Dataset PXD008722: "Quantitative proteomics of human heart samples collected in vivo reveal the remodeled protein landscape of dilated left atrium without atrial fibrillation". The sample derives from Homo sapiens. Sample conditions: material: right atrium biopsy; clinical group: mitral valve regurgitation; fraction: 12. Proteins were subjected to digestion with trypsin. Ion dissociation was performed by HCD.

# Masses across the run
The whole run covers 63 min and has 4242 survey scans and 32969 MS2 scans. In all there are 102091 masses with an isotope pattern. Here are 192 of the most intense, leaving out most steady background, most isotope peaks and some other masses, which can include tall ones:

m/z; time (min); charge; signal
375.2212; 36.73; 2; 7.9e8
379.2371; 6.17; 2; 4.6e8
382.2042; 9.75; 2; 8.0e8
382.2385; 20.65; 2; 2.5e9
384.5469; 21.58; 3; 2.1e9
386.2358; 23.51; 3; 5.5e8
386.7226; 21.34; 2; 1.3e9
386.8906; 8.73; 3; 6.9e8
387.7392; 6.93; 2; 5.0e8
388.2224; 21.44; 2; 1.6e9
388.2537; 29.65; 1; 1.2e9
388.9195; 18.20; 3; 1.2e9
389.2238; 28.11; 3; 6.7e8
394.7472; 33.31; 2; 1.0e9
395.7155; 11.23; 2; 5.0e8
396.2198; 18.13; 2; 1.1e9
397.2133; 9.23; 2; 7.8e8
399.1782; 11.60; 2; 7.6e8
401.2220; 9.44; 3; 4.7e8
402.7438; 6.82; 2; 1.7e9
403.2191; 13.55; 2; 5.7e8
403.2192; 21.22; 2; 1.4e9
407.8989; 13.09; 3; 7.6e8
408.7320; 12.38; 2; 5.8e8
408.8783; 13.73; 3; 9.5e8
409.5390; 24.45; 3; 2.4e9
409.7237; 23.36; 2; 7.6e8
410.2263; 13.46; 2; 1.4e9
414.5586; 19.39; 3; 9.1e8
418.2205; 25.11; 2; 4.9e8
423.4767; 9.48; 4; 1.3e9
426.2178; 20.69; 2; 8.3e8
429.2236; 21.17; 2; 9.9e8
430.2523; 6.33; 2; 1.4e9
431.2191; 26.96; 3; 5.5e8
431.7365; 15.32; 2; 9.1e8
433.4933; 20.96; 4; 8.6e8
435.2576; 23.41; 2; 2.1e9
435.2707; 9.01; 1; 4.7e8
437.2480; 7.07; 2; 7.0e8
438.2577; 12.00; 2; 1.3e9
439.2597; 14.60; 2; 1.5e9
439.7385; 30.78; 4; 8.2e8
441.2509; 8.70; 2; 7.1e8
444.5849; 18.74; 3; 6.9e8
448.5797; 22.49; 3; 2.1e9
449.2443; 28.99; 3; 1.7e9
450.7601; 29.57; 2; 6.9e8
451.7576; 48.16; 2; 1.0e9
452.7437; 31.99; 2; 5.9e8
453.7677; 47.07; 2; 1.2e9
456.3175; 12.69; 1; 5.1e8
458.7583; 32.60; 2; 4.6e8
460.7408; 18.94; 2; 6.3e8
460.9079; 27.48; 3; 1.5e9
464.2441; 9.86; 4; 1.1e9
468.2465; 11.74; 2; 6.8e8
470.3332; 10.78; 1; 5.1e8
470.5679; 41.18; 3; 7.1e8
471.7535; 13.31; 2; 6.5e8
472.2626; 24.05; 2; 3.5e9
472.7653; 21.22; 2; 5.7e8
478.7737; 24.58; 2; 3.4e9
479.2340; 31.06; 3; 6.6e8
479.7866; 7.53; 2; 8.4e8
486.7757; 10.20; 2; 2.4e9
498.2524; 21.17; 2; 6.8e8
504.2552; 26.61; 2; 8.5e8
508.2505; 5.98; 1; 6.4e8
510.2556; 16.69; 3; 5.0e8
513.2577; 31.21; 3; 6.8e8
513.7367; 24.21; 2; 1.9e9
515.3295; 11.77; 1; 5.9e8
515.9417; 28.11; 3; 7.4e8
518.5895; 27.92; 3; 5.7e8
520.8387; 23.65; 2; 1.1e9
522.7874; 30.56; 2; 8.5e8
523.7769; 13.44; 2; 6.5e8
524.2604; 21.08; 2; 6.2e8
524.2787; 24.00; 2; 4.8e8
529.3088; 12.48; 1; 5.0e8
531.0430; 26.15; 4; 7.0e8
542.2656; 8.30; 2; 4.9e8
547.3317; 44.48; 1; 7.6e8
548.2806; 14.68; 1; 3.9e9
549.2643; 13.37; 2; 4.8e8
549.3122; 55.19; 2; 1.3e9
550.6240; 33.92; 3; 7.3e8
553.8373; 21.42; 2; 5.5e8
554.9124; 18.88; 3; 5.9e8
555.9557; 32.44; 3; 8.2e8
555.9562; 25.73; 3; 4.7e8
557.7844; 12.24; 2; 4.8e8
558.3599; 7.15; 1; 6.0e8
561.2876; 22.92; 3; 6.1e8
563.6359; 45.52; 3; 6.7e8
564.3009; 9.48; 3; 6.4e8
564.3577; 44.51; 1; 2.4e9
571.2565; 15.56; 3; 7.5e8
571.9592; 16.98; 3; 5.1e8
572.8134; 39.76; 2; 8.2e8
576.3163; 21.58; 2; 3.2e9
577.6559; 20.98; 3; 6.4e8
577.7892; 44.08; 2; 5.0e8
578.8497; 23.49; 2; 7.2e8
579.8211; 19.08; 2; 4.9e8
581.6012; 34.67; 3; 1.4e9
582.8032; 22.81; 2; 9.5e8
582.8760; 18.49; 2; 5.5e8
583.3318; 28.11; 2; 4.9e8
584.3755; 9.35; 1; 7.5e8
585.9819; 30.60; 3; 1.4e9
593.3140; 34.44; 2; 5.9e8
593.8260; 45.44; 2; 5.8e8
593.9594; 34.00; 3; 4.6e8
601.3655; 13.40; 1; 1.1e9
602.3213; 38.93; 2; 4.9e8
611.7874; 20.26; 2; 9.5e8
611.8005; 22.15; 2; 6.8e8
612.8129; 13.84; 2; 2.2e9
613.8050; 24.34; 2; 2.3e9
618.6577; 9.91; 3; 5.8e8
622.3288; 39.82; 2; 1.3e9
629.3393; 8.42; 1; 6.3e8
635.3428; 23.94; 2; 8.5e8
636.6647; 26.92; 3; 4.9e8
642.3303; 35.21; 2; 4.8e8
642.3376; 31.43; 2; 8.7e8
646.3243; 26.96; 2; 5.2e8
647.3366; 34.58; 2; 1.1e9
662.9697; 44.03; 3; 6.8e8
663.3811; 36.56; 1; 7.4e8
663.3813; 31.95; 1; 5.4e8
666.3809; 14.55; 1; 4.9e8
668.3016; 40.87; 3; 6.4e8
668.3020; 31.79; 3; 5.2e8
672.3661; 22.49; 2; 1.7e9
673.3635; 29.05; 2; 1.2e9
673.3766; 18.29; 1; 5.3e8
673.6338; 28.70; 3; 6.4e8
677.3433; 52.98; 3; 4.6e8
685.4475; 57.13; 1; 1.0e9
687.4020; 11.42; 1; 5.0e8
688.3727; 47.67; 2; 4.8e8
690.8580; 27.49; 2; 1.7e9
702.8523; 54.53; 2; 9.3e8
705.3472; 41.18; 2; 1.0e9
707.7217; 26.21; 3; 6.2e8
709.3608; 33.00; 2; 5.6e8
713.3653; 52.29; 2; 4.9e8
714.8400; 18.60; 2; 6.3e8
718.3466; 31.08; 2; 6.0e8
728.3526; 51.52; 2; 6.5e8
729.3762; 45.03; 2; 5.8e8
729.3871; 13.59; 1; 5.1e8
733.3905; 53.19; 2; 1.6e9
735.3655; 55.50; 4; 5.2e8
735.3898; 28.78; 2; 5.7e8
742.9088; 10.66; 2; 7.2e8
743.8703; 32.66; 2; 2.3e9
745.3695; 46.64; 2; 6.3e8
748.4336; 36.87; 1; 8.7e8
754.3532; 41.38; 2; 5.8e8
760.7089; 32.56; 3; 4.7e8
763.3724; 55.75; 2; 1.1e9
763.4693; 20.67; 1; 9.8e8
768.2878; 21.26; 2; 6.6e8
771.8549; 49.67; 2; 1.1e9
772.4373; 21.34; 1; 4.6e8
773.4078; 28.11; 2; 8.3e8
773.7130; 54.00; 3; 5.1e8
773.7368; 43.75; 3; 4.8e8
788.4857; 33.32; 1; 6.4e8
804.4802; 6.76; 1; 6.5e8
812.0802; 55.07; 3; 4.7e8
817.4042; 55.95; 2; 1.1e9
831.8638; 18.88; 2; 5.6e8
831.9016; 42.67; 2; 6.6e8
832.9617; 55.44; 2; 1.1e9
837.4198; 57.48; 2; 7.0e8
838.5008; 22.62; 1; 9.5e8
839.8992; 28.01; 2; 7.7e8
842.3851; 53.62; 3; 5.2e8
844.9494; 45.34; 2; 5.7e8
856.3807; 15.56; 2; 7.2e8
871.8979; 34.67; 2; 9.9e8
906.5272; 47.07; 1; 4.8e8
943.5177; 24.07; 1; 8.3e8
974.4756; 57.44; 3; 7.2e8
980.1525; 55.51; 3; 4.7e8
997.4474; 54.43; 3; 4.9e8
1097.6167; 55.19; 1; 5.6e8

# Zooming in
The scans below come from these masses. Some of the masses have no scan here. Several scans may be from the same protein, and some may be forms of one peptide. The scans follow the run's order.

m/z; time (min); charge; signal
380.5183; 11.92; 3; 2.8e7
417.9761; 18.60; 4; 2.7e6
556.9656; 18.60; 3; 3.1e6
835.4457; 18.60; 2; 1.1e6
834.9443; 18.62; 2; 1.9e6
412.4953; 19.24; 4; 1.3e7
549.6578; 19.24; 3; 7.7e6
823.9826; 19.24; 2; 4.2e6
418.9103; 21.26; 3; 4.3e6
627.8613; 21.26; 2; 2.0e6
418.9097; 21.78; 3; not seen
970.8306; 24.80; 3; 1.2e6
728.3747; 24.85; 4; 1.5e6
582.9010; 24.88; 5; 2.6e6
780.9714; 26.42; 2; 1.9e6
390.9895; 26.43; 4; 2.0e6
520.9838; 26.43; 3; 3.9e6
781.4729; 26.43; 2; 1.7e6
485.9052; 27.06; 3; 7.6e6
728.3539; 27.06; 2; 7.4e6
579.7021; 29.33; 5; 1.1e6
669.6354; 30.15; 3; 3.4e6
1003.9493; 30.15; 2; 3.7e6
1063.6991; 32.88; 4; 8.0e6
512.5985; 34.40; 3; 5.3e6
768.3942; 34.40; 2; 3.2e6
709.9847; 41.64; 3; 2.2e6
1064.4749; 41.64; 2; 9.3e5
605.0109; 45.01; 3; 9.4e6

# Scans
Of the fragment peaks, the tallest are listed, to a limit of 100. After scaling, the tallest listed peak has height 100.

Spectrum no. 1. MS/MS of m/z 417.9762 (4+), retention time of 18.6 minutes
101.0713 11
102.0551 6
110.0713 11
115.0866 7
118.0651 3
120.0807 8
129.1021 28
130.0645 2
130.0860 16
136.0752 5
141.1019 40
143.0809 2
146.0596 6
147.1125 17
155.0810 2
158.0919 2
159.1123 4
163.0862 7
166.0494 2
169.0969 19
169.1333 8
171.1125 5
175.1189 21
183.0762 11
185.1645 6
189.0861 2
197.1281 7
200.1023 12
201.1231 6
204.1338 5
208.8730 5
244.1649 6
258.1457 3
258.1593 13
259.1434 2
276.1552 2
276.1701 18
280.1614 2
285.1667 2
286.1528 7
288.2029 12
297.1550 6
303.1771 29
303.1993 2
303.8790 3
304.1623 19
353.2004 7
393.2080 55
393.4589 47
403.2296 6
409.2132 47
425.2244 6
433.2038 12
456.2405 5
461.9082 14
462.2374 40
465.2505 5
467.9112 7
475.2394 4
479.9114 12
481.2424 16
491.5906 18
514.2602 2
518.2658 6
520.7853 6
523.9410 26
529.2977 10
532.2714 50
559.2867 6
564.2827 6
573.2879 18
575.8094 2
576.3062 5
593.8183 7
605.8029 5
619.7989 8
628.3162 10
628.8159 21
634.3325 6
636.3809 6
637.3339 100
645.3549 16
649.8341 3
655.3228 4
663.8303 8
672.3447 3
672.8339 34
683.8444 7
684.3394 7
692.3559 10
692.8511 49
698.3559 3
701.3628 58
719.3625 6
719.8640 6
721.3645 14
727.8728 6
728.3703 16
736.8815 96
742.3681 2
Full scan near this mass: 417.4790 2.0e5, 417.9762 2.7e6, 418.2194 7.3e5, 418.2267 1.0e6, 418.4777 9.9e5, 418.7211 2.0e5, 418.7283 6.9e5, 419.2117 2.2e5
Top candidate: VPAQSESVRRPWEK
How sure: 0.99
Fragment assignments:
- 101.0713: imm Q
- 102.0551: imm E
- 129.1021: y1-H2O
- 130.0860: y1-NH3
- 141.1019: internal PA-CO
- 147.1125: y1
- 169.0969: internal PA
- 169.1333: a2
- 197.1281: b2
- 200.1023: internal AQ
- 258.1457: y2-H2O
- 276.1552: y2
- 297.1550: internal PAQ
- 353.2004: y8+++
- 393.2080: y13++++
- 393.4589: y13++++ iso1
- 425.2244: y10+++
- 462.2374: y3
- 465.2505: b12+++
- 467.9112: y11+++
- 491.5906: y12+++
- 520.7853: y8-NH3++
- 523.9410: y13+++
- 529.2977: y8++
- 559.2867: y4
- 593.8183: y9++
- 628.8159: y10-NH3++
- 637.3339: y10++
- 692.3559: y11-H2O++
- 692.8511: y11-NH3++
- 698.3559: y5-NH3
- 701.3628: y11++
- 727.8728: y12-H2O++
- 728.3703: y12-NH3++
- 736.8815: y12++

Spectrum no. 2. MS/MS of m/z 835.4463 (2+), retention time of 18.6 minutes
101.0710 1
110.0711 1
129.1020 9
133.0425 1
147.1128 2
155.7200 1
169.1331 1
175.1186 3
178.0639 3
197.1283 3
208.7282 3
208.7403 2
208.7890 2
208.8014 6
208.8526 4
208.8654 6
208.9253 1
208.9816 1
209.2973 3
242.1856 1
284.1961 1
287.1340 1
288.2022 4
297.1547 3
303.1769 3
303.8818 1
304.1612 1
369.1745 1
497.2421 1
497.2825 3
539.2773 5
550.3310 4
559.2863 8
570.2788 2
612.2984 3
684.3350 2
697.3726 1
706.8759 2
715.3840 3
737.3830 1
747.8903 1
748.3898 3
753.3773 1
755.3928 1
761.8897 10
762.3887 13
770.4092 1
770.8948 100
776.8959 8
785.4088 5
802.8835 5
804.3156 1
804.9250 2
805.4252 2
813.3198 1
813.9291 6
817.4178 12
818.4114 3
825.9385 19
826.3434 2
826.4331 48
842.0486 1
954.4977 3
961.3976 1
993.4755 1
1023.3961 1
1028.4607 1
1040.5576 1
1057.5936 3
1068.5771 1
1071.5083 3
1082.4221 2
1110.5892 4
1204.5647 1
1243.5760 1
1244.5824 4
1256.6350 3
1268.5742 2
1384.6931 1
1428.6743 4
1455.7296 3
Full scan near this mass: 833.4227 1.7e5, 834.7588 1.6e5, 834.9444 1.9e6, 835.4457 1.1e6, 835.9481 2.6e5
Top candidate: VPAQSESVRRPWEK as its M+1 isotope
How sure: 0.99
Fragment assignments:
- 101.0710: imm Q
- 129.1020: y1-H2O
- 147.1128: y1
- 169.1331: a2
- 197.1283: b2
- 287.1340: internal AQS
- 297.1547: internal PAQ
- 559.2863: y4
- 612.2984: b6
- 697.3726: b12++
- 715.3840: y5
- 753.3773: b13-NH3++
- 761.8897: b13++
- 762.3887: b13++ iso1
- 776.8959: y13-NH3++
- 785.4088: y13++
- 825.9385: prec-H2O++
- 826.4331: prec-NH3++
- 954.4977: b9
- 1040.5576: y8-NH3
- 1057.5936: y8
- 1110.5892: b10
- 1256.6350: y10-NH3
- 1384.6931: y11-NH3
- 1455.7296: y12-NH3

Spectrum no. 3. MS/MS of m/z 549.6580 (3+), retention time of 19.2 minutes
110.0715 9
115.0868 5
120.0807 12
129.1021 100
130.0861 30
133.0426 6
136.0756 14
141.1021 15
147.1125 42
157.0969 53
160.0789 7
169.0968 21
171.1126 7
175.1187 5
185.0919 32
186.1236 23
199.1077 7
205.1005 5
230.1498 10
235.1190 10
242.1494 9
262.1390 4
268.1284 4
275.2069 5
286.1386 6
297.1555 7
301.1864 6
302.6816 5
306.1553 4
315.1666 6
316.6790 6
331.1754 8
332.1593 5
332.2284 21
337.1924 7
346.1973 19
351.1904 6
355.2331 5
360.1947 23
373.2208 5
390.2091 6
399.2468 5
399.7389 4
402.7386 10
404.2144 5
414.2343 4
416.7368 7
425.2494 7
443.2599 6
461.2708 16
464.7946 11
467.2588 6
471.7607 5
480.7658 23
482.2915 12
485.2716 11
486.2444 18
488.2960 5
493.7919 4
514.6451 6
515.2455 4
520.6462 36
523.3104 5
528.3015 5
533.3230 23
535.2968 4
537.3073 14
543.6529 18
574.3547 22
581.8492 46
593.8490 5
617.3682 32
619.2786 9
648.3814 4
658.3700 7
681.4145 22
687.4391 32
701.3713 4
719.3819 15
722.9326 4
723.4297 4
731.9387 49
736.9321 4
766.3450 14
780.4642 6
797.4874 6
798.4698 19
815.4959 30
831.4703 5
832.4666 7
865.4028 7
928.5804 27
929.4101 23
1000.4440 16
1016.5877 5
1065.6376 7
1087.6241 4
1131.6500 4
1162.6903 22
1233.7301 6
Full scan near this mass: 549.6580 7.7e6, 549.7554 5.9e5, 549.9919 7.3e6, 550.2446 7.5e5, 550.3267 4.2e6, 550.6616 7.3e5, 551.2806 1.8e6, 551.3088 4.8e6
Top candidate: SPTKAPHLQLIEGKK
How sure: 0.99
Fragment assignments:
- 110.0715: imm H
- 129.1021: y1-H2O
- 130.0861: y1-NH3
- 141.1021: internal AP-CO
- 147.1125: y1
- 157.0969: a2
- 169.0968: internal AP
- 185.0919: b2
- 186.1236: internal GK
- 199.1077: b4-NH3++
- 230.1498: internal TK
- 235.1190: internal PH
- 242.1494: internal LQ
- 268.1284: b3-H2O
- 275.2069: y2
- 286.1386: b3
- 297.1555: internal EGK-H2O
- 301.1864: internal TKA
- 306.1553: internal APH
- 315.1666: internal EGK
- 332.2284: y3
- 351.1904: b7-H2O++
- 355.2331: internal LQL
- 360.1947: b7++
- 399.2468: y7-H2O++
- 399.7389: y7-NH3++
- 414.2343: b4
- 416.7368: b8++
- 443.2599: y4-H2O
- 461.2708: y4
- 464.7946: y8++
- 467.2588: b5-H2O
- 471.7607: b9-H2O++
- 480.7658: b9++
- 485.2716: b5
- 488.2960: y13+++
- 520.6462: y14+++
- 528.3015: b10-H2O++
- 533.3230: y9++
- 537.3073: b10++
- 543.6529: prec-H2O+++
- 574.3547: y5
- 581.8492: y10++
- 593.8490: b11++
- 617.3682: y11++
- 658.3700: b12++
- 681.4145: y12++
- 687.4391: y6
- 701.3713: b7-H2O
- 719.3819: b7
- 722.9326: y13-H2O++
- 723.4297: y13-NH3++
- 731.9387: y13++
- 780.4642: y14++
- 797.4874: y7-H2O
- 798.4698: y7-NH3
- 815.4959: y7
- 832.4666: b8
- 928.5804: y8
- 1065.6376: y9
- 1162.6903: y10
- 1233.7301: y11

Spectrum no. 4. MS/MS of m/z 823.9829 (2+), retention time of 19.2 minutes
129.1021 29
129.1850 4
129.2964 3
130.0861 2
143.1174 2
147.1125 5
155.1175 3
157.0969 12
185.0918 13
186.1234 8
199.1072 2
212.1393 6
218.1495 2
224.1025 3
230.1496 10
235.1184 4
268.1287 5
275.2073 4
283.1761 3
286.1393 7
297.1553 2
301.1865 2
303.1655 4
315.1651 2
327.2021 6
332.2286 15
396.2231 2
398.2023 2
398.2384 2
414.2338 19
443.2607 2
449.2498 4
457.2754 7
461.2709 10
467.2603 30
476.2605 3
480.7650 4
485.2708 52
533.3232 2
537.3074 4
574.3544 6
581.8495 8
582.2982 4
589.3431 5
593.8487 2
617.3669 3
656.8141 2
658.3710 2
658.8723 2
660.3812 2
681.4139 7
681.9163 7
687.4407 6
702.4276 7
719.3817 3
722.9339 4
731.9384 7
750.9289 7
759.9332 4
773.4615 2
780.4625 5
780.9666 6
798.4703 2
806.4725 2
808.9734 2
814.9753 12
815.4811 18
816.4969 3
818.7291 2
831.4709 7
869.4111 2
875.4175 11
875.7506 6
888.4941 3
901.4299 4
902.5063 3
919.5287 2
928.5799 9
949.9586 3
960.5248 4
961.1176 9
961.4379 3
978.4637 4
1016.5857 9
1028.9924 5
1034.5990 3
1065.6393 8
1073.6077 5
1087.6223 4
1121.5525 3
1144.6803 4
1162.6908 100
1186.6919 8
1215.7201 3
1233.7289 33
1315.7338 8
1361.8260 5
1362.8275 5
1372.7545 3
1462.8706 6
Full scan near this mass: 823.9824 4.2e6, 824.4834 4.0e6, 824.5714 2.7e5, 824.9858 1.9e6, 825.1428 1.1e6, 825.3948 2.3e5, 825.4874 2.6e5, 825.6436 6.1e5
The same neutral mass as scan 3, in a different charge state and at about the same time. Recurring here: that scan's y9++, y10, y10++, y11, y11++, y12++, y13++ and y14++.
Top candidate: SPTKAPHLQLIEGKK
How sure: 0.99
Fragment assignments:
- 129.1021: y1-H2O
- 130.0861: y1-NH3
- 147.1125: y1
- 157.0969: a2
- 185.0918: b2
- 186.1234: internal GK
- 199.1072: internal PT
- 212.1393: internal TK-H2O
- 230.1496: internal TK
- 235.1184: internal PH
- 268.1287: b3-H2O
- 275.2073: y2
- 283.1761: internal TKA-H2O
- 286.1393: b3
- 297.1553: internal EGK-H2O
- 301.1865: internal TKA
- 315.1651: internal EGK
- 327.2021: internal PTK
- 332.2286: y3
- 396.2231: b4-H2O
- 398.2384: internal PTKA
- 414.2338: b4
- 443.2607: y4-H2O
- 457.2754: a5
- 461.2709: y4
- 467.2603: b5-H2O
- 476.2605: internal PHLQ
- 480.7650: b9++
- 485.2708: b5
- 533.3232: y9++
- 537.3074: b10++
- 574.3544: y5
- 581.8495: y10++
- 589.3431: internal PHLQL
- 593.8487: b11++
- 617.3669: y11++
- 658.3710: b12++
- 658.8723: b12++ iso1
- 681.4139: y12++
- 681.9163: y12++ iso1
- 687.4407: y6
- 702.4276: internal PHLQLI
- 719.3817: b7
- 722.9339: y13-H2O++
- 731.9384: y13++
- 750.9289: b14++
- 780.4625: y14++
- 780.9666: y14++ iso1
- 798.4703: y7-NH3
- 814.9753: prec-H2O++
- 815.4811: prec-H2O++ iso1
- 928.5799: y8
- 960.5248: b9
- 1065.6393: y9
- 1073.6077: b10
- 1144.6803: y10-H2O
- 1162.6908: y10
- 1186.6919: b11
- 1215.7201: y11-H2O
- 1233.7289: y11
- 1315.7338: b12
- 1361.8260: y12
- 1362.8275: y12 iso1
- 1372.7545: b13
- 1462.8706: y13

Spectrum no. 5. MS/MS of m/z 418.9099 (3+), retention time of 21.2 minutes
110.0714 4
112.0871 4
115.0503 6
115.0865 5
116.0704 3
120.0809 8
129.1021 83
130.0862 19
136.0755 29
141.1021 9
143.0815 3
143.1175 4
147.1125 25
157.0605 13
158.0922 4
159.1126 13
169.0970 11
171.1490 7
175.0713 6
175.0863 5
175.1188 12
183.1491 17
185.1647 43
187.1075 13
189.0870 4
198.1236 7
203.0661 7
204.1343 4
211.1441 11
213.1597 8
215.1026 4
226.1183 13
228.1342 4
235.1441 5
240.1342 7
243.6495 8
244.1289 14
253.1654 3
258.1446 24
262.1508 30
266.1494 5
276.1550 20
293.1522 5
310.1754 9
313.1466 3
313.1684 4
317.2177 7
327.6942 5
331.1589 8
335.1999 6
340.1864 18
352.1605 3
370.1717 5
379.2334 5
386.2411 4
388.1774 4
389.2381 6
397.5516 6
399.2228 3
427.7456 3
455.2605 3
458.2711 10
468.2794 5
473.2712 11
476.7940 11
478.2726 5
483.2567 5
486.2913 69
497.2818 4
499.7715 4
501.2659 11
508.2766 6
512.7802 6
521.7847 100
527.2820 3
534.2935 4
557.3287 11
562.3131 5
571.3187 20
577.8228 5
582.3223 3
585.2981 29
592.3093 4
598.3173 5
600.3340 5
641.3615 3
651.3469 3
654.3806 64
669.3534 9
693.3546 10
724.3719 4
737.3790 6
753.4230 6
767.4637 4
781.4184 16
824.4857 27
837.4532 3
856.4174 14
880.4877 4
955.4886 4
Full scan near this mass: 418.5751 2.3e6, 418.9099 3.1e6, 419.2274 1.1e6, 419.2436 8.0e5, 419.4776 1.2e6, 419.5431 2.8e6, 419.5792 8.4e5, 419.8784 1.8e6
Top candidate: LVSTLRPPESR
How sure: 0.99
Fragment assignments:
- 112.0871: imm R-NH3
- 158.0922: y1-NH3
- 175.1188: y1
- 185.1647: a2
- 213.1597: b2
- 262.1508: y2
- 293.1522: y5++
- 427.7456: y7++
- 458.2711: internal STLR
- 478.2726: y8++
- 512.7802: y9-H2O++
- 521.7847: y9++
- 562.3131: y10-H2O++
- 571.3187: y10++
- 585.2981: y5
- 724.3719: y6-NH3
- 837.4532: y7-NH3

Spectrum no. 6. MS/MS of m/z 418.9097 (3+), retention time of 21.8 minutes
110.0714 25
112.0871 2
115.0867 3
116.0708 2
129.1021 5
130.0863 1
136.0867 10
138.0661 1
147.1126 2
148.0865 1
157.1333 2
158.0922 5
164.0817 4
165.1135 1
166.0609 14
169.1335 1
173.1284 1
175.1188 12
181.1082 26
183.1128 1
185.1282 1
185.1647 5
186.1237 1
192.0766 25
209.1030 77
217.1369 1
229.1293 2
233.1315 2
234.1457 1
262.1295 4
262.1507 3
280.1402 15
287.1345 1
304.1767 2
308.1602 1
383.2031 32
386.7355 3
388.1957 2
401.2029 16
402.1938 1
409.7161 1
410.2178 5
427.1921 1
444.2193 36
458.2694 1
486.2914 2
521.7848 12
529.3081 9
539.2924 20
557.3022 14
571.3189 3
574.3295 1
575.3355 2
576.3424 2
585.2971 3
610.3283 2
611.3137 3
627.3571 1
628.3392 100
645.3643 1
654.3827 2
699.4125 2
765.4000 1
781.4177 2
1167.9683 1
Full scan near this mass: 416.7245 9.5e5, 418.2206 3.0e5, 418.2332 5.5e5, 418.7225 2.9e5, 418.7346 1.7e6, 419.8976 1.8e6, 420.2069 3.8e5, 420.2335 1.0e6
The same precursor as scan 5. Recurring here: that scan's y1, y2, y5, y9++ and y10++.
Top candidate: LVSTLRPPESR
How sure: 0.90
Fragment assignments:
- 112.0871: imm R-NH3
- 158.0922: y1-NH3
- 175.1188: y1
- 185.1647: a2
- 262.1507: y2
- 521.7848: y9++
- 571.3189: y10++
- 585.2971: y5

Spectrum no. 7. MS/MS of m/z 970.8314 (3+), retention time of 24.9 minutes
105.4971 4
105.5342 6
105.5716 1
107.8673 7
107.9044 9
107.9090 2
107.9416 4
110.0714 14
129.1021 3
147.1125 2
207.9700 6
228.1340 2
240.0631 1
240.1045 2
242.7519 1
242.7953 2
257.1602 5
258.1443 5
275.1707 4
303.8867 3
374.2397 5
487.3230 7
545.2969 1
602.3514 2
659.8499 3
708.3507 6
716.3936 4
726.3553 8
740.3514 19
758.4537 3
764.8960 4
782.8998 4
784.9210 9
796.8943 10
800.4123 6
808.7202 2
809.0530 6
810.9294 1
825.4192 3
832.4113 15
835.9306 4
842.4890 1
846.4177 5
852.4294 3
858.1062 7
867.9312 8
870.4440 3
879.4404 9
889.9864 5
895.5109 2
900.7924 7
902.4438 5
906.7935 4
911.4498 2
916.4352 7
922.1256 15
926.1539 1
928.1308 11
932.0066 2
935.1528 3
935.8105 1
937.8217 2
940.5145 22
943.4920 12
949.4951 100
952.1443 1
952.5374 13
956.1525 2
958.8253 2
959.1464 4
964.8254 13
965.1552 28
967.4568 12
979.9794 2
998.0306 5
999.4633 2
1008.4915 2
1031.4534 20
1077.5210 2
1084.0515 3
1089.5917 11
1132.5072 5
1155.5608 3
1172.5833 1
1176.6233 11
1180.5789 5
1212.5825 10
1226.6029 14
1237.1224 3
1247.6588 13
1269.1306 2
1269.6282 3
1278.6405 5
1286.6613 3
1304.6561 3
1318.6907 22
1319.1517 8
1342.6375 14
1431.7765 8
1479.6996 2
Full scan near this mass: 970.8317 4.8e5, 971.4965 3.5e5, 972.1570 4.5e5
Top candidate: INVM[+15.9949]NRGDDTPLHLAASHGHRDIVQK
How sure: 0.99
Fragment assignments:
- 110.0714: imm H
- 129.1021: y1-H2O
- 147.1125: y1
- 228.1340: b2
- 257.1602: y2-H2O
- 258.1443: y2-NH3
- 275.1707: y2
- 374.2397: y3
- 487.3230: y4
- 545.2969: y9++
- 602.3514: y5
- 659.8499: y12++
- 716.3936: y13++
- 740.3514: b13++
- 758.4537: y6
- 784.9210: y14++
- 796.8943: b14++
- 832.4113: b15++
- 852.4294: b8-CH4SO
- 867.9312: b16++
- 889.9864: y16++
- 895.5109: y7
- 902.4438: b17-H2O++
- 911.4498: b17++
- 916.4352: b8
- 932.0066: y17-NH3++
- 940.5145: y17++
- 949.4951: prec-CH4SO+++
- 952.5374: y8
- 964.8254: prec-H2O+++
- 965.1552: prec-NH3+++
- 967.4568: b9-CH4SO
- 979.9794: b18++
- 998.0306: y18++
- 1008.4915: b19++
- 1031.4534: b9
- 1084.0515: y20++
- 1089.5917: y9
- 1132.5072: b10
- 1176.6233: y10
- 1212.5825: b22++
- 1247.6588: y11
- 1269.1306: b23++
- 1269.6282: b23++ iso1
- 1278.6405: b12-CH4SO
- 1318.6907: y12
- 1342.6375: b12
- 1431.7765: y13
- 1479.6996: b13

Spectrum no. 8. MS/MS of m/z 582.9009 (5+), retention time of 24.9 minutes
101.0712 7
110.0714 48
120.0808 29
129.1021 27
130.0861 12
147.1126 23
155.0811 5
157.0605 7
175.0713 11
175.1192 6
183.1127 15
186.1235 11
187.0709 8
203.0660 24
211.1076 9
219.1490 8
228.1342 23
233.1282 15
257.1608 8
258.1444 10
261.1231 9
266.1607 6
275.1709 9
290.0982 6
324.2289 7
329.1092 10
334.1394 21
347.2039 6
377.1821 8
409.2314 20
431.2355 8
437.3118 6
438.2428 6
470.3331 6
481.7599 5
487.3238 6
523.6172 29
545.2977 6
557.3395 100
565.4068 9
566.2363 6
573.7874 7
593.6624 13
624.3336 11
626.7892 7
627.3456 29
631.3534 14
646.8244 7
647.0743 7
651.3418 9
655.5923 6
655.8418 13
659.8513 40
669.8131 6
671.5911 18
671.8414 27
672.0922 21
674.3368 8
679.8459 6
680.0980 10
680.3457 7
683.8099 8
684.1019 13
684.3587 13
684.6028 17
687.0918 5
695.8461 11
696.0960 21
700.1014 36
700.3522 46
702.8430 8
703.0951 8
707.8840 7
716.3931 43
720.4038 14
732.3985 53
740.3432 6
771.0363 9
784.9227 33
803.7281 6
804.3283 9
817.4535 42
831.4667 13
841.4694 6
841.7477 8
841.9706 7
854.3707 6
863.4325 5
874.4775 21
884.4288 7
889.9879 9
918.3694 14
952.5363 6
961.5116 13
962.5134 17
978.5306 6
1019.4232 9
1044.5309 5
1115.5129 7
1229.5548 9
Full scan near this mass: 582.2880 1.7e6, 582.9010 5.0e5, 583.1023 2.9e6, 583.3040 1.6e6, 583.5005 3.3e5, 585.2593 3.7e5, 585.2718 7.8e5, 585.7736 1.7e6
The same neutral mass as scan 7, in a different charge state and at about the same time. The peaks in common include that scan's y2, y4, y8, y9++, y12++, y13++, y14++ and y16++.
Top candidate: INVM[+15.9949]NRGDDTPLHLAASHGHRDIVQK
How sure: 0.99
Fragment assignments:
- 101.0712: imm Q
- 110.0714: imm H
- 129.1021: y1-H2O
- 130.0861: y1-NH3
- 147.1126: y1
- 211.1076: b2-NH3
- 228.1342: b2
- 257.1608: y2-H2O
- 258.1444: y2-NH3
- 275.1709: y2
- 487.3238: y4
- 523.6172: y14+++
- 545.2977: y9++
- 593.6624: y16+++
- 624.3336: y11++
- 627.3456: y17+++
- 651.3418: y12-NH3++
- 659.8513: y12++
- 707.8840: y13-NH3++
- 716.3931: y13++
- 784.9227: y14++
- 841.4694: y15++
- 841.9706: y15++ iso1
- 889.9879: y16++
- 952.5363: y8
- 1229.5548: b11
Probably co-isolated: SDSGPYPLTAR, charge 2, m/z 582.29; its peaks: y1 175.1192, b2 203.0660, b3 290.0982, y3 347.2039, y5 557.3395, y6 720.4038, y7 817.4535, y8 874.4775, y9 961.5116

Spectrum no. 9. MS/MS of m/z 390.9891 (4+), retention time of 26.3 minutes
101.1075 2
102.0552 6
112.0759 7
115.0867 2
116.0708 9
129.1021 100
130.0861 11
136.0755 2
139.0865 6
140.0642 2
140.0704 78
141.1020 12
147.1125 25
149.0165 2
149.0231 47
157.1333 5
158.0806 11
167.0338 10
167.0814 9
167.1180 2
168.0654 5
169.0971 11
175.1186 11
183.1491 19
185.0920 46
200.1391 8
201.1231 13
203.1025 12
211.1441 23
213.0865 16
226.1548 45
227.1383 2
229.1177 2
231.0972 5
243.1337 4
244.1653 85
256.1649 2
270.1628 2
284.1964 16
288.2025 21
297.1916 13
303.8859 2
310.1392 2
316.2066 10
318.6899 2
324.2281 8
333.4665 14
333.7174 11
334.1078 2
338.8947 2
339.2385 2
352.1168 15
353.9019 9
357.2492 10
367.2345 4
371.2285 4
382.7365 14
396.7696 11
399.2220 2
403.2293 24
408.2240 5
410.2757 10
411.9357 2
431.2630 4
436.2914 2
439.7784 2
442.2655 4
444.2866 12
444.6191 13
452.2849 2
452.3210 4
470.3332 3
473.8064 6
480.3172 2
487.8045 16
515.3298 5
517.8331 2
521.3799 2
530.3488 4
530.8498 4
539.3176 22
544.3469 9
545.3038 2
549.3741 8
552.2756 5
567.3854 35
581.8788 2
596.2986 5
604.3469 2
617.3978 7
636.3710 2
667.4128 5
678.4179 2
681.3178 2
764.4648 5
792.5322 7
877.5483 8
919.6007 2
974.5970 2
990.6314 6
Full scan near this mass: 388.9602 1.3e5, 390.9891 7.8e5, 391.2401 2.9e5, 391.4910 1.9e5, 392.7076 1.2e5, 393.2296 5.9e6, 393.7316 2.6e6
Top candidate: ETPAKLEPKPIIPK
How sure: 0.99
Fragment assignments:
- 101.1075: imm K
- 102.0552: a1
- 129.1021: y1-H2O
- 130.0861: y1-NH3
- 147.1125: y1
- 203.1025: a2
- 213.0865: b2-H2O
- 226.1548: y2-H2O
- 227.1383: y2-NH3
- 231.0972: b2
- 244.1653: y2
- 284.1964: y5++
- 297.1916: internal PAK
- 310.1392: b3-H2O
- 324.2281: internal PII
- 333.4665: y12++++
- 333.7174: y12++++ iso1
- 339.2385: y3-H2O
- 357.2492: y3
- 371.2285: internal KLE
- 396.7696: y7++
- 410.2757: internal PAKL
- 411.9357: y11+++
- 436.2914: internal PKPI
- 442.2655: internal AKLE
- 444.2866: y12+++
- 444.6191: y12+++ iso1
- 452.2849: y8-H2O++
- 452.3210: y4-H2O
- 470.3332: y4
- 517.8331: y9++
- 539.3176: internal PAKLE
- 549.3741: internal PKPII
- 567.3854: y5
- 581.8788: y10++
- 617.3978: y11++
- 636.3710: internal PAKLEP
- 792.5322: y7

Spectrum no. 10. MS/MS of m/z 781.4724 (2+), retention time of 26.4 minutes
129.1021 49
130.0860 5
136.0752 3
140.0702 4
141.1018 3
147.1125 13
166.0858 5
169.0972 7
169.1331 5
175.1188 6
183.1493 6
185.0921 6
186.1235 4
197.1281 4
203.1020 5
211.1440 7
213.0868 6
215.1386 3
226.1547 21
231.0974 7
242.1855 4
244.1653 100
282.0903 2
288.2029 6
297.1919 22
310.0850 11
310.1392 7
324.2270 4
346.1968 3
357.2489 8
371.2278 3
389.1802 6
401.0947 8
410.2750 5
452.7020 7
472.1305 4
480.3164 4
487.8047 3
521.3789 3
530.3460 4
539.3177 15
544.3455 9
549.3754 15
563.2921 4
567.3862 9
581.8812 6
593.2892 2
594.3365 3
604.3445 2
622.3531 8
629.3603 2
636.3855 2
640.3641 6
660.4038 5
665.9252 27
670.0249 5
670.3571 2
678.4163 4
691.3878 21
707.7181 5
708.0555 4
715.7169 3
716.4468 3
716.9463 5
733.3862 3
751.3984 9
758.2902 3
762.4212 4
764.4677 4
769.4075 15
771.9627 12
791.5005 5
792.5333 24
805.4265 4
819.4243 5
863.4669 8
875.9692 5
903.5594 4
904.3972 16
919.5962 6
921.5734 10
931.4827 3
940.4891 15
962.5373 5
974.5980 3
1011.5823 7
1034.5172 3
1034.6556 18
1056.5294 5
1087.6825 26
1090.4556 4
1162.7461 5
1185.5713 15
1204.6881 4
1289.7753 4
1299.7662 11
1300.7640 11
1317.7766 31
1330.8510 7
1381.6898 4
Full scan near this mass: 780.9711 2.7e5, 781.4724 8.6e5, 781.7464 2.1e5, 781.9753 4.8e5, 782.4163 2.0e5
Top candidate: ETPAKLEPKPIIPK as its M+1 isotope
How sure: 0.99
Fragment assignments:
- 129.1021: y1-H2O
- 130.0860: y1-NH3
- 141.1018: internal PA-CO
- 147.1125: y1
- 169.0972: internal PA
- 183.1493: internal PI-CO
- 203.1020: a2
- 211.1440: internal PI
- 213.0868: b2-H2O
- 226.1547: y2-H2O
- 231.0974: b2
- 242.1855: internal KL
- 244.1653: y2
- 297.1919: internal PAK
- 310.1392: b3-H2O
- 324.2270: internal PII
- 357.2489: y3
- 371.2278: internal KLE
- 410.2750: internal PAKL
- 539.3177: internal PAKLE
- 549.3754: internal PKPII
- 567.3862: y5
- 581.8812: y10++
- 594.3365: b11-NH3++
- 622.3531: b6-H2O
- 640.3641: b6
- 665.9252: y12++
- 716.4468: y13++
- 716.9463: y13++ iso1
- 751.3984: b7-H2O
- 769.4075: b7
- 771.9627: prec-H2O++
- 792.5333: y7
- 903.5594: y8-H2O
- 921.5734: y8
- 1034.6556: y9
- 1162.7461: y10
- 1204.6881: b11
- 1289.7753: a12
- 1299.7662: b12-H2O
- 1300.7640: b12-H2O iso1
- 1317.7766: b12
- 1330.8510: y12

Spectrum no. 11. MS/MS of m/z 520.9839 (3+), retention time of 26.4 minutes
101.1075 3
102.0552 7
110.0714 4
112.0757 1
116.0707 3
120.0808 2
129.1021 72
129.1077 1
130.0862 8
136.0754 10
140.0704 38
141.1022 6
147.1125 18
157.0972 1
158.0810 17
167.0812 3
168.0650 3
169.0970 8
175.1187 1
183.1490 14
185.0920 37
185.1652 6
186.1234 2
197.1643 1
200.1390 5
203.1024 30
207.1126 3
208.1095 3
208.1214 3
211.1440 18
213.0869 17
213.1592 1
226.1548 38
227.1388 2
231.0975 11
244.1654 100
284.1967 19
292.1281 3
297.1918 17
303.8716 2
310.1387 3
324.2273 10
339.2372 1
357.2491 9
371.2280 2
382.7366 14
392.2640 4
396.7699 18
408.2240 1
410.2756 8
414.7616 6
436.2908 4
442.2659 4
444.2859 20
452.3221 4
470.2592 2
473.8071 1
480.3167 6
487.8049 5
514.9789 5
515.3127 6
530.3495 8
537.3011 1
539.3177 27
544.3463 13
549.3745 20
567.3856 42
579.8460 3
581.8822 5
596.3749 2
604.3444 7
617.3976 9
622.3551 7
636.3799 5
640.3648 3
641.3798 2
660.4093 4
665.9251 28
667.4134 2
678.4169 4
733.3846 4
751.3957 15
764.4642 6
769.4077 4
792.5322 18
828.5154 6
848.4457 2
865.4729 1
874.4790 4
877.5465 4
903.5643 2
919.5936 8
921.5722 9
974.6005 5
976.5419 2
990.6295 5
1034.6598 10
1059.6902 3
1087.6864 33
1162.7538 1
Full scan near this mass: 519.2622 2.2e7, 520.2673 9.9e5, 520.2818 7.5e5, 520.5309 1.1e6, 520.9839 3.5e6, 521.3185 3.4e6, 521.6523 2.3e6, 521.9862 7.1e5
Same neutral mass as scan 9, in a different charge state and at about the same time. The peaks in common include scan 9's y3, y5, y5++, y7, y7++, y10++, y11++ and y12+++.
Top candidate: ETPAKLEPKPIIPK
How sure: 0.99
Fragment assignments:
- 101.1075: imm K
- 102.0552: a1
- 129.1021: y1-H2O
- 130.0862: y1-NH3
- 141.1022: internal PA-CO
- 147.1125: y1
- 169.0970: internal PA
- 183.1490: internal PI-CO
- 200.1390: internal AK
- 203.1024: a2
- 211.1440: internal PI
- 213.0869: b2-H2O
- 226.1548: y2-H2O
- 227.1388: y2-NH3
- 231.0975: b2
- 244.1654: y2
- 284.1967: y5++
- 297.1918: internal PAK
- 310.1387: b3-H2O
- 324.2273: internal PII
- 339.2372: y3-H2O
- 357.2491: y3
- 371.2280: internal KLE
- 396.7699: y7++
- 410.2756: internal PAKL
- 436.2908: internal PKPI
- 442.2659: internal AKLE
- 444.2859: y12+++
- 452.3221: y4-H2O
- 514.9789: prec-H2O+++
- 515.3127: prec-NH3+++
- 537.3011: b10-H2O++
- 539.3177: internal PAKLE
- 549.3745: internal PKPII
- 567.3856: y5
- 581.8822: y10++
- 617.3976: y11++
- 622.3551: b6-H2O
- 640.3648: b6
- 665.9251: y12++
- 751.3957: b7-H2O
- 769.4077: b7
- 792.5322: y7
- 848.4457: b8-H2O
- 903.5643: y8-H2O
- 921.5722: y8
- 976.5419: b9-H2O
- 1034.6598: y9
- 1162.7538: y10

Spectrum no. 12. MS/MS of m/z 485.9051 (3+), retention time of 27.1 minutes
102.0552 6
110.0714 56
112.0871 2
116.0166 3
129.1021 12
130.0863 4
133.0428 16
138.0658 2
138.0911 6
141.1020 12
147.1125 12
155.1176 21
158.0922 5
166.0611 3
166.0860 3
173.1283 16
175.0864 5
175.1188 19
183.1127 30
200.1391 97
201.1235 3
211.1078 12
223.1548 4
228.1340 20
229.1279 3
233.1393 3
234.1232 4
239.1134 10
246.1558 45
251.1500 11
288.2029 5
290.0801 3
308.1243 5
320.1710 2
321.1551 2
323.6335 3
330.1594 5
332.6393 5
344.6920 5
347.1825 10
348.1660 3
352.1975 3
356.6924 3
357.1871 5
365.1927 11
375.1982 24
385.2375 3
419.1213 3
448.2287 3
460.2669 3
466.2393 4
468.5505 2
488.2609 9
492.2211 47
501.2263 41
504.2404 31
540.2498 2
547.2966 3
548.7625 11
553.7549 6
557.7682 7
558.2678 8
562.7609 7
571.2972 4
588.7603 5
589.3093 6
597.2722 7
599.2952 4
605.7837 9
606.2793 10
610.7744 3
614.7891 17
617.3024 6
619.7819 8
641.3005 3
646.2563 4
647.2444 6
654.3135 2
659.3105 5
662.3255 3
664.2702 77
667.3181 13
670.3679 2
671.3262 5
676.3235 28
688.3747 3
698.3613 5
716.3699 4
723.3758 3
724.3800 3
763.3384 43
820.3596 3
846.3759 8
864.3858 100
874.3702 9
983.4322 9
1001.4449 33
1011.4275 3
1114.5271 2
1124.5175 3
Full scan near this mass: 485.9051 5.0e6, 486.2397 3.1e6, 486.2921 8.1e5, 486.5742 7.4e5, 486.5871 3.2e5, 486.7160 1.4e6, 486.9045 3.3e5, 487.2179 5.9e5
Top candidate: NLNLHTVC[+57.0215]EEAR
How sure: 0.99
Fragment assignments:
- 102.0552: imm E
- 110.0714: imm H
- 112.0871: imm R-NH3
- 133.0428: imm C(cam)
- 158.0922: y1-NH3
- 173.1283: internal TV-CO
- 175.1188: y1
- 183.1127: internal TV-H2O
- 200.1391: a2
- 201.1235: internal TV
- 211.1078: b2-NH3
- 223.1548: internal LH-CO
- 228.1340: b2
- 229.1279: y2-NH3
- 239.1134: internal HT
- 246.1558: y2
- 251.1500: internal LH
- 290.0801: internal C[+57.0215]E
- 323.6335: y5-H2O++
- 332.6393: y5++
- 352.1975: internal LHT
- 357.1871: y3-H2O
- 365.1927: internal NLH
- 375.1982: y3
- 419.1213: internal C[+57.0215]EE
- 466.2393: internal NLHT
- 492.2211: y8-H2O++
- 501.2263: y8++
- 504.2404: y4
- 548.7625: y9-H2O++
- 557.7682: y9++
- 558.2678: y9++ iso1
- 605.7837: b10++
- 606.2793: y10-NH3++
- 614.7891: y10++
- 641.3005: b11++
- 646.2563: y5-H2O
- 647.2444: y5-NH3
- 662.3255: y11-H2O++
- 664.2702: y5
- 671.3262: y11++
- 763.3384: y6
- 846.3759: y7-H2O
- 864.3858: y7
- 983.4322: y8-H2O
- 1001.4449: y8
- 1114.5271: y9

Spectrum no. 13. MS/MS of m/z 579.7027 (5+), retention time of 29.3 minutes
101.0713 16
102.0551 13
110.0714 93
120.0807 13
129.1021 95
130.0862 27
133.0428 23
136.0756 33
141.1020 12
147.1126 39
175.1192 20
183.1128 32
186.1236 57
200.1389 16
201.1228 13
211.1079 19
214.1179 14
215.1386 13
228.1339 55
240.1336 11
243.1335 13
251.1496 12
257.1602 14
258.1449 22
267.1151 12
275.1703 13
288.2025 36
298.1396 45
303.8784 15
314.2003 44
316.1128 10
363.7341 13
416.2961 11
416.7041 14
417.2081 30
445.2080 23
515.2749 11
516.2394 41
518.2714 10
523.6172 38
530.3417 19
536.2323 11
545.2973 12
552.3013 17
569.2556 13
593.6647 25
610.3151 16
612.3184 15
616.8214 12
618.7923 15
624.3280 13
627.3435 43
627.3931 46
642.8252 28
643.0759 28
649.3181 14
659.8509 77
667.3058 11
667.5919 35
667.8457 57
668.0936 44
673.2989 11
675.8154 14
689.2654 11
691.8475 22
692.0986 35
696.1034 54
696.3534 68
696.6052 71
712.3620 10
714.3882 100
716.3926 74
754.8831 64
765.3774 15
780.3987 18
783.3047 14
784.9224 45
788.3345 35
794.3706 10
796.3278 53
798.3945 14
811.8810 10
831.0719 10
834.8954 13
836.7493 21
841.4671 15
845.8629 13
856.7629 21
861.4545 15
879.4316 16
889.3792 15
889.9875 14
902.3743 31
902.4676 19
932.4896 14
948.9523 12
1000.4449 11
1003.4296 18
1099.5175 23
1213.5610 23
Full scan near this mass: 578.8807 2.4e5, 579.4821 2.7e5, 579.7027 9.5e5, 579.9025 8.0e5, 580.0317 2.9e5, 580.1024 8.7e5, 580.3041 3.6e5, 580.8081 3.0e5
Relative to scan 8, the neutral mass is about 15.99 Da lighter. Shared peaks include that scan's y12++, y13++, y14++, y14+++, y15++, y16++, y16+++ and y17+++. Shifted by that mass: that scan's b11 to 1213.5610.
Top candidate: INVMNRGDDTPLHLAASHGHRDIVQK
How sure: 0.90
Fragment assignments:
- 101.0713: imm Q
- 110.0714: imm H
- 129.1021: y1-H2O
- 130.0862: y1-NH3
- 147.1126: y1
- 200.1389: a2
- 211.1079: b2-NH3
- 228.1339: b2
- 257.1602: y2-H2O
- 258.1449: y2-NH3
- 275.1703: y2
- 523.6172: y14+++
- 545.2973: y9++
- 593.6647: y16+++
- 624.3280: y11++
- 627.3435: y17+++
- 659.8509: y12++
- 716.3926: y13++
- 784.9224: y14++
- 841.4671: y15++
- 856.7629: y23+++
- 889.9875: y16++
- 1213.5610: b11

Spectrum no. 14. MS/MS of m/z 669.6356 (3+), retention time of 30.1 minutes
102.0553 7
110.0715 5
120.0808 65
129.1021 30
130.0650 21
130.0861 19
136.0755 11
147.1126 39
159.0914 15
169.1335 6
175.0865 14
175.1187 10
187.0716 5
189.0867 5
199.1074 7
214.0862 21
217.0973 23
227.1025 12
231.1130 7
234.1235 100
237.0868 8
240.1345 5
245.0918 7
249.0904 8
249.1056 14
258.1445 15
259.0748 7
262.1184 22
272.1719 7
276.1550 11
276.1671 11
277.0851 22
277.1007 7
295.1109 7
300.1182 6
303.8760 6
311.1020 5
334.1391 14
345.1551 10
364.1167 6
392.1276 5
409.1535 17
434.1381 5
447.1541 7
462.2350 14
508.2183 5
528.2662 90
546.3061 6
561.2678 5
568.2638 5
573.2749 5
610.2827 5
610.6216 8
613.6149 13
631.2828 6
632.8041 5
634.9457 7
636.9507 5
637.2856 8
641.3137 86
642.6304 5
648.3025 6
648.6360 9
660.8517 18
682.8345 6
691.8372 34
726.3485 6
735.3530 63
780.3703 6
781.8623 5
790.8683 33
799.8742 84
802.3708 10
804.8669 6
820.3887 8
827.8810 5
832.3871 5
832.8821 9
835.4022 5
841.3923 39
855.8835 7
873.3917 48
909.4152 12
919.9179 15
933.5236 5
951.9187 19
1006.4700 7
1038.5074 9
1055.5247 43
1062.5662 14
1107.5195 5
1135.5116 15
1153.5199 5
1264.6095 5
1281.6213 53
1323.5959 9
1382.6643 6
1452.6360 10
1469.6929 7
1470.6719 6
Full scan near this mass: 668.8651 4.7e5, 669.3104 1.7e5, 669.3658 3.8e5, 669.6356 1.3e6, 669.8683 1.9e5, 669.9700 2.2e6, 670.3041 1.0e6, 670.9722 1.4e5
Top candidate: NFM[+15.9949]ESTPEPRPNEWEK
How sure: 0.99
Fragment assignments:
- 102.0553: imm E
- 120.0808: imm F
- 129.1021: y1-H2O
- 130.0861: y1-NH3
- 147.1126: y1
- 159.0914: imm W
- 189.0867: internal ST
- 199.1074: internal TP
- 227.1025: internal PE
- 234.1235: a2
- 245.0918: b2-NH3
- 249.0904: internal M[+15.9949]E-CO
- 258.1445: y2-H2O
- 259.0748: internal M[+15.9949]E-H2O
- 262.1184: b2
- 276.1550: y2
- 277.0851: internal M[+15.9949]E
- 295.1109: internal FM[+15.9949]
- 345.1551: b3-CH4SO
- 364.1167: internal M[+15.9949]ES
- 392.1276: b3-NH3
- 409.1535: b3
- 462.2350: y3
- 528.2662: y8++
- 632.8041: y10-NH3++
- 641.3137: y10++
- 648.3025: prec-CH4SO+++
- 648.6360: prec-CH4SO+++ iso1
- 682.8345: y11-H2O++
- 691.8372: y11++
- 726.3485: y12-H2O++
- 735.3530: y12++
- 790.8683: y13-H2O++
- 799.8742: y13++
- 802.3708: y6
- 841.3923: y14-CH4SO++
- 873.3917: y14++
- 1038.5074: y8-NH3
- 1055.5247: y8
- 1281.6213: y10
- 1382.6643: y11
- 1469.6929: y12

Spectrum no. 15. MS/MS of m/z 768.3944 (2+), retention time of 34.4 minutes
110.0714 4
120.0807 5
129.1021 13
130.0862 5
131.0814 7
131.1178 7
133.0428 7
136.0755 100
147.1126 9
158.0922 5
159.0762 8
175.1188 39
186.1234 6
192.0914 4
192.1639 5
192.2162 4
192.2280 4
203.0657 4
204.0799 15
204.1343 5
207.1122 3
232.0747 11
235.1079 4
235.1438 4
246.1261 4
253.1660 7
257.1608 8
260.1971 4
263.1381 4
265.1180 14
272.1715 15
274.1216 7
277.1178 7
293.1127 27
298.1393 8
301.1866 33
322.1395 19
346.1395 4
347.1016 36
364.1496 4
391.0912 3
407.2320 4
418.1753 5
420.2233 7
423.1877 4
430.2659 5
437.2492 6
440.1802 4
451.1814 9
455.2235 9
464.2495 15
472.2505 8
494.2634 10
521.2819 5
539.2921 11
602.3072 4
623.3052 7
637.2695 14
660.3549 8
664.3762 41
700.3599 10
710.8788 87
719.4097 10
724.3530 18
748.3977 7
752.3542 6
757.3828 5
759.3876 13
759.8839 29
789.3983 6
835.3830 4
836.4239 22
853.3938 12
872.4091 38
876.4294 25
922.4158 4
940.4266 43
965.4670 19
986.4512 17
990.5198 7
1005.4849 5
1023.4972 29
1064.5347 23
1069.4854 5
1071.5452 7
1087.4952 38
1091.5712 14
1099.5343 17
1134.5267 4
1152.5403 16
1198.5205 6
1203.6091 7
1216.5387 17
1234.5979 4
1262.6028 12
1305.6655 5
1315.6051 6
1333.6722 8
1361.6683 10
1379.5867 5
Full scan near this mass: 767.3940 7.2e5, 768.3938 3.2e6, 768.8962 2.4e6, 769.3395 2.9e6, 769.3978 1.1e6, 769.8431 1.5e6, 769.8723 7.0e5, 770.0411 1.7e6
Top candidate: N[+0.9840]SLRVEGDNIYVR
How sure: 0.99
Fragment assignments:
- 136.0755: imm Y
- 158.0922: y1-NH3
- 175.1188: y1
- 203.0657: b2
- 235.1438: internal YV-CO
- 257.1608: y2-NH3
- 263.1381: internal YV
- 298.1393: b3-H2O
- 420.2233: y3-NH3
- 437.2492: y3
- 455.2235: b4-NH3
- 472.2505: b4
- 602.3072: y10-NH3++
- 664.3762: y5
- 700.3599: b6
- 710.8788: y12++
- 757.3828: b7
- 759.3876: prec-H2O++
- 759.8839: prec-NH3++
- 836.4239: y7
- 872.4091: b8
- 965.4670: y8
- 986.4512: b9
- 1064.5347: y9
- 1071.5452: a10
- 1099.5343: b10
- 1203.6091: y10-NH3
- 1234.5979: a11
- 1262.6028: b11
- 1333.6722: a12
- 1361.6683: b12

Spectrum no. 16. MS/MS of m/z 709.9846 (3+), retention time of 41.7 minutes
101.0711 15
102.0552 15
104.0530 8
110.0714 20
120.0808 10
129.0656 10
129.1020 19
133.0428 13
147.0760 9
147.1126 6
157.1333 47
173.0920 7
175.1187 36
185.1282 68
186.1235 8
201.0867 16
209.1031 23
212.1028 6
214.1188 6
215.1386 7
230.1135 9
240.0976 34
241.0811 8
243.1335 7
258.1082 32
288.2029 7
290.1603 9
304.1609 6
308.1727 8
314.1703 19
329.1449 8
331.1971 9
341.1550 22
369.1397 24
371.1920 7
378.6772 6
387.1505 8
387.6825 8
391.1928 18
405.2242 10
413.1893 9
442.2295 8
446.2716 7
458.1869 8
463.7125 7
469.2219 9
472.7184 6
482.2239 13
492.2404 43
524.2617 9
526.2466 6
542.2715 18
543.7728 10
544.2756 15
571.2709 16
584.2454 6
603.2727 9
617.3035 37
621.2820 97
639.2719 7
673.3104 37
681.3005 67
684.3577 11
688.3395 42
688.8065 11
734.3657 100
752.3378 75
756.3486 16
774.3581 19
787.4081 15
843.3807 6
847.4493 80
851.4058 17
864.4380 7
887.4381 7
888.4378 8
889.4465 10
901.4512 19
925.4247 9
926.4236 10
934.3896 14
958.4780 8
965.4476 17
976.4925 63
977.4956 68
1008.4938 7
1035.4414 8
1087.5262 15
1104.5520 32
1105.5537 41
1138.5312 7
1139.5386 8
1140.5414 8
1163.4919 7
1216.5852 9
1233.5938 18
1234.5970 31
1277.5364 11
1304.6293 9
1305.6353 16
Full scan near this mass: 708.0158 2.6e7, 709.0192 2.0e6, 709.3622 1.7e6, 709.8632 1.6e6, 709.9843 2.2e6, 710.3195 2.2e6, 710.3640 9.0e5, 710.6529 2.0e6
Top candidate: HAVSFMTC[+57.0215]TQNVAPDM[+15.9949]FR
How sure: 0.99
Fragment assignments:
- 101.0711: imm Q
- 104.0530: imm M
- 110.0714: imm H
- 120.0808: imm F
- 133.0428: imm C(cam)
- 175.1187: y1
- 209.1031: b2
- 290.1603: b3-H2O
- 308.1727: b3
- 341.1550: y5++
- 378.6772: b7-H2O++
- 387.6825: b7++
- 405.2242: y3-CH4SO
- 469.2219: y3
- 524.2617: b5-H2O
- 542.2715: b5
- 584.2454: y4
- 617.3035: y5-CH4SO
- 639.2719: b11++
- 673.3104: b6
- 681.3005: y5
- 688.3395: y6-CH4SO
- 688.8065: b12++
- 752.3378: y6
- 756.3486: b7-H2O
- 774.3581: b7
- 787.4081: y7-CH4SO
- 851.4058: y7
- 901.4512: y8-CH4SO
- 934.3896: b8
- 965.4476: y8
- 1035.4414: b9
- 1163.4919: b10
- 1277.5364: b11
Probably co-isolated: LAEQELIETSER, charge 2, m/z 709.36; its peaks: b2 185.1282, y2 304.1609, b3 314.1703, y3 391.1928, b4 442.2295, y4 492.2404, b5 571.2709, y5 621.2820, b6 684.3577, y6 734.3657, y7 847.4493, y8 976.4925, y9 1104.5520, y10 1233.5938, y11 1304.6293

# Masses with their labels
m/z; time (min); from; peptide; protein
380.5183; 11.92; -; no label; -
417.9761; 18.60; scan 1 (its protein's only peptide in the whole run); VPAQSESVRRPWEK; VASP (rests on one peptide)
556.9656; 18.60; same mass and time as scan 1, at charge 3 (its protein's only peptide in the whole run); VPAQSESVRRPWEK; VASP (rests on one peptide)
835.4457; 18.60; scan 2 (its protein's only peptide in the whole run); VPAQSESVRRPWEK as its M+1 isotope; VASP (rests on one peptide)
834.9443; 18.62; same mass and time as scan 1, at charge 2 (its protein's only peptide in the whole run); VPAQSESVRRPWEK; VASP (rests on one peptide)
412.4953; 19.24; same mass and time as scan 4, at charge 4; SPTKAPHLQLIEGKK; EPB41L2
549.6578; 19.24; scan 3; SPTKAPHLQLIEGKK; EPB41L2
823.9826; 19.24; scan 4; SPTKAPHLQLIEGKK; EPB41L2
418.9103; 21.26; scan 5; LVSTLRPPESR; PAM
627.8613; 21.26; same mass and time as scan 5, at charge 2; LVSTLRPPESR; PAM
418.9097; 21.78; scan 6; LVSTLRPPESR; PAM
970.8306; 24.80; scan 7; INVM[+15.9949]NRGDDTPLHLAASHGHRDIVQK; ILK
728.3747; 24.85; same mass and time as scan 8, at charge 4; INVM[+15.9949]NRGDDTPLHLAASHGHRDIVQK; ILK
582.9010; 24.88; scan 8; INVM[+15.9949]NRGDDTPLHLAASHGHRDIVQK; ILK
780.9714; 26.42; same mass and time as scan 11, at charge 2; ETPAKLEPKPIIPK; JPH2
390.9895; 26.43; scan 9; ETPAKLEPKPIIPK; JPH2
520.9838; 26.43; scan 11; ETPAKLEPKPIIPK; JPH2
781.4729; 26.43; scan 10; ETPAKLEPKPIIPK as its M+1 isotope; JPH2
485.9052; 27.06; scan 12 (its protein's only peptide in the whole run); NLNLHTVC[+57.0215]EEAR; LIAS (rests on one peptide)
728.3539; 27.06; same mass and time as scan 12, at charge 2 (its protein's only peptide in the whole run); NLNLHTVC[+57.0215]EEAR; LIAS (rests on one peptide)
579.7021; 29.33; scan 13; INVMNRGDDTPLHLAASHGHRDIVQK; ILK
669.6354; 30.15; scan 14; NFM[+15.9949]ESTPEPRPNEWEK; EPB41L2
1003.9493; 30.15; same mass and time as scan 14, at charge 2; NFM[+15.9949]ESTPEPRPNEWEK; EPB41L2
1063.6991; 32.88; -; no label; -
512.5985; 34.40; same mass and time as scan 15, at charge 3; N[+0.9840]SLRVEGDNIYVR; EPB41L2
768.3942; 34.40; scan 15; N[+0.9840]SLRVEGDNIYVR; EPB41L2
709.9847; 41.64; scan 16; HAVSFMTC[+57.0215]TQNVAPDM[+15.9949]FR; PAM
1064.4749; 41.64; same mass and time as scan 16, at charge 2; HAVSFMTC[+57.0215]TQNVAPDM[+15.9949]FR; PAM
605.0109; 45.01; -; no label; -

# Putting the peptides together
- Scans 3, 4, 14 and 15: 3 peptides of Band 4.1-like protein 2 (EPB41L2, O43491). These scans cover residues 598-625 and 654-669 of its 1005 residues.
- Scans 5, 6 and 16: 2 peptides of Peptidyl-glycine alpha-amidating monooxygenase (PAM, P19021). These scans cover residues 322-339 and 464-474 of its 973 residues.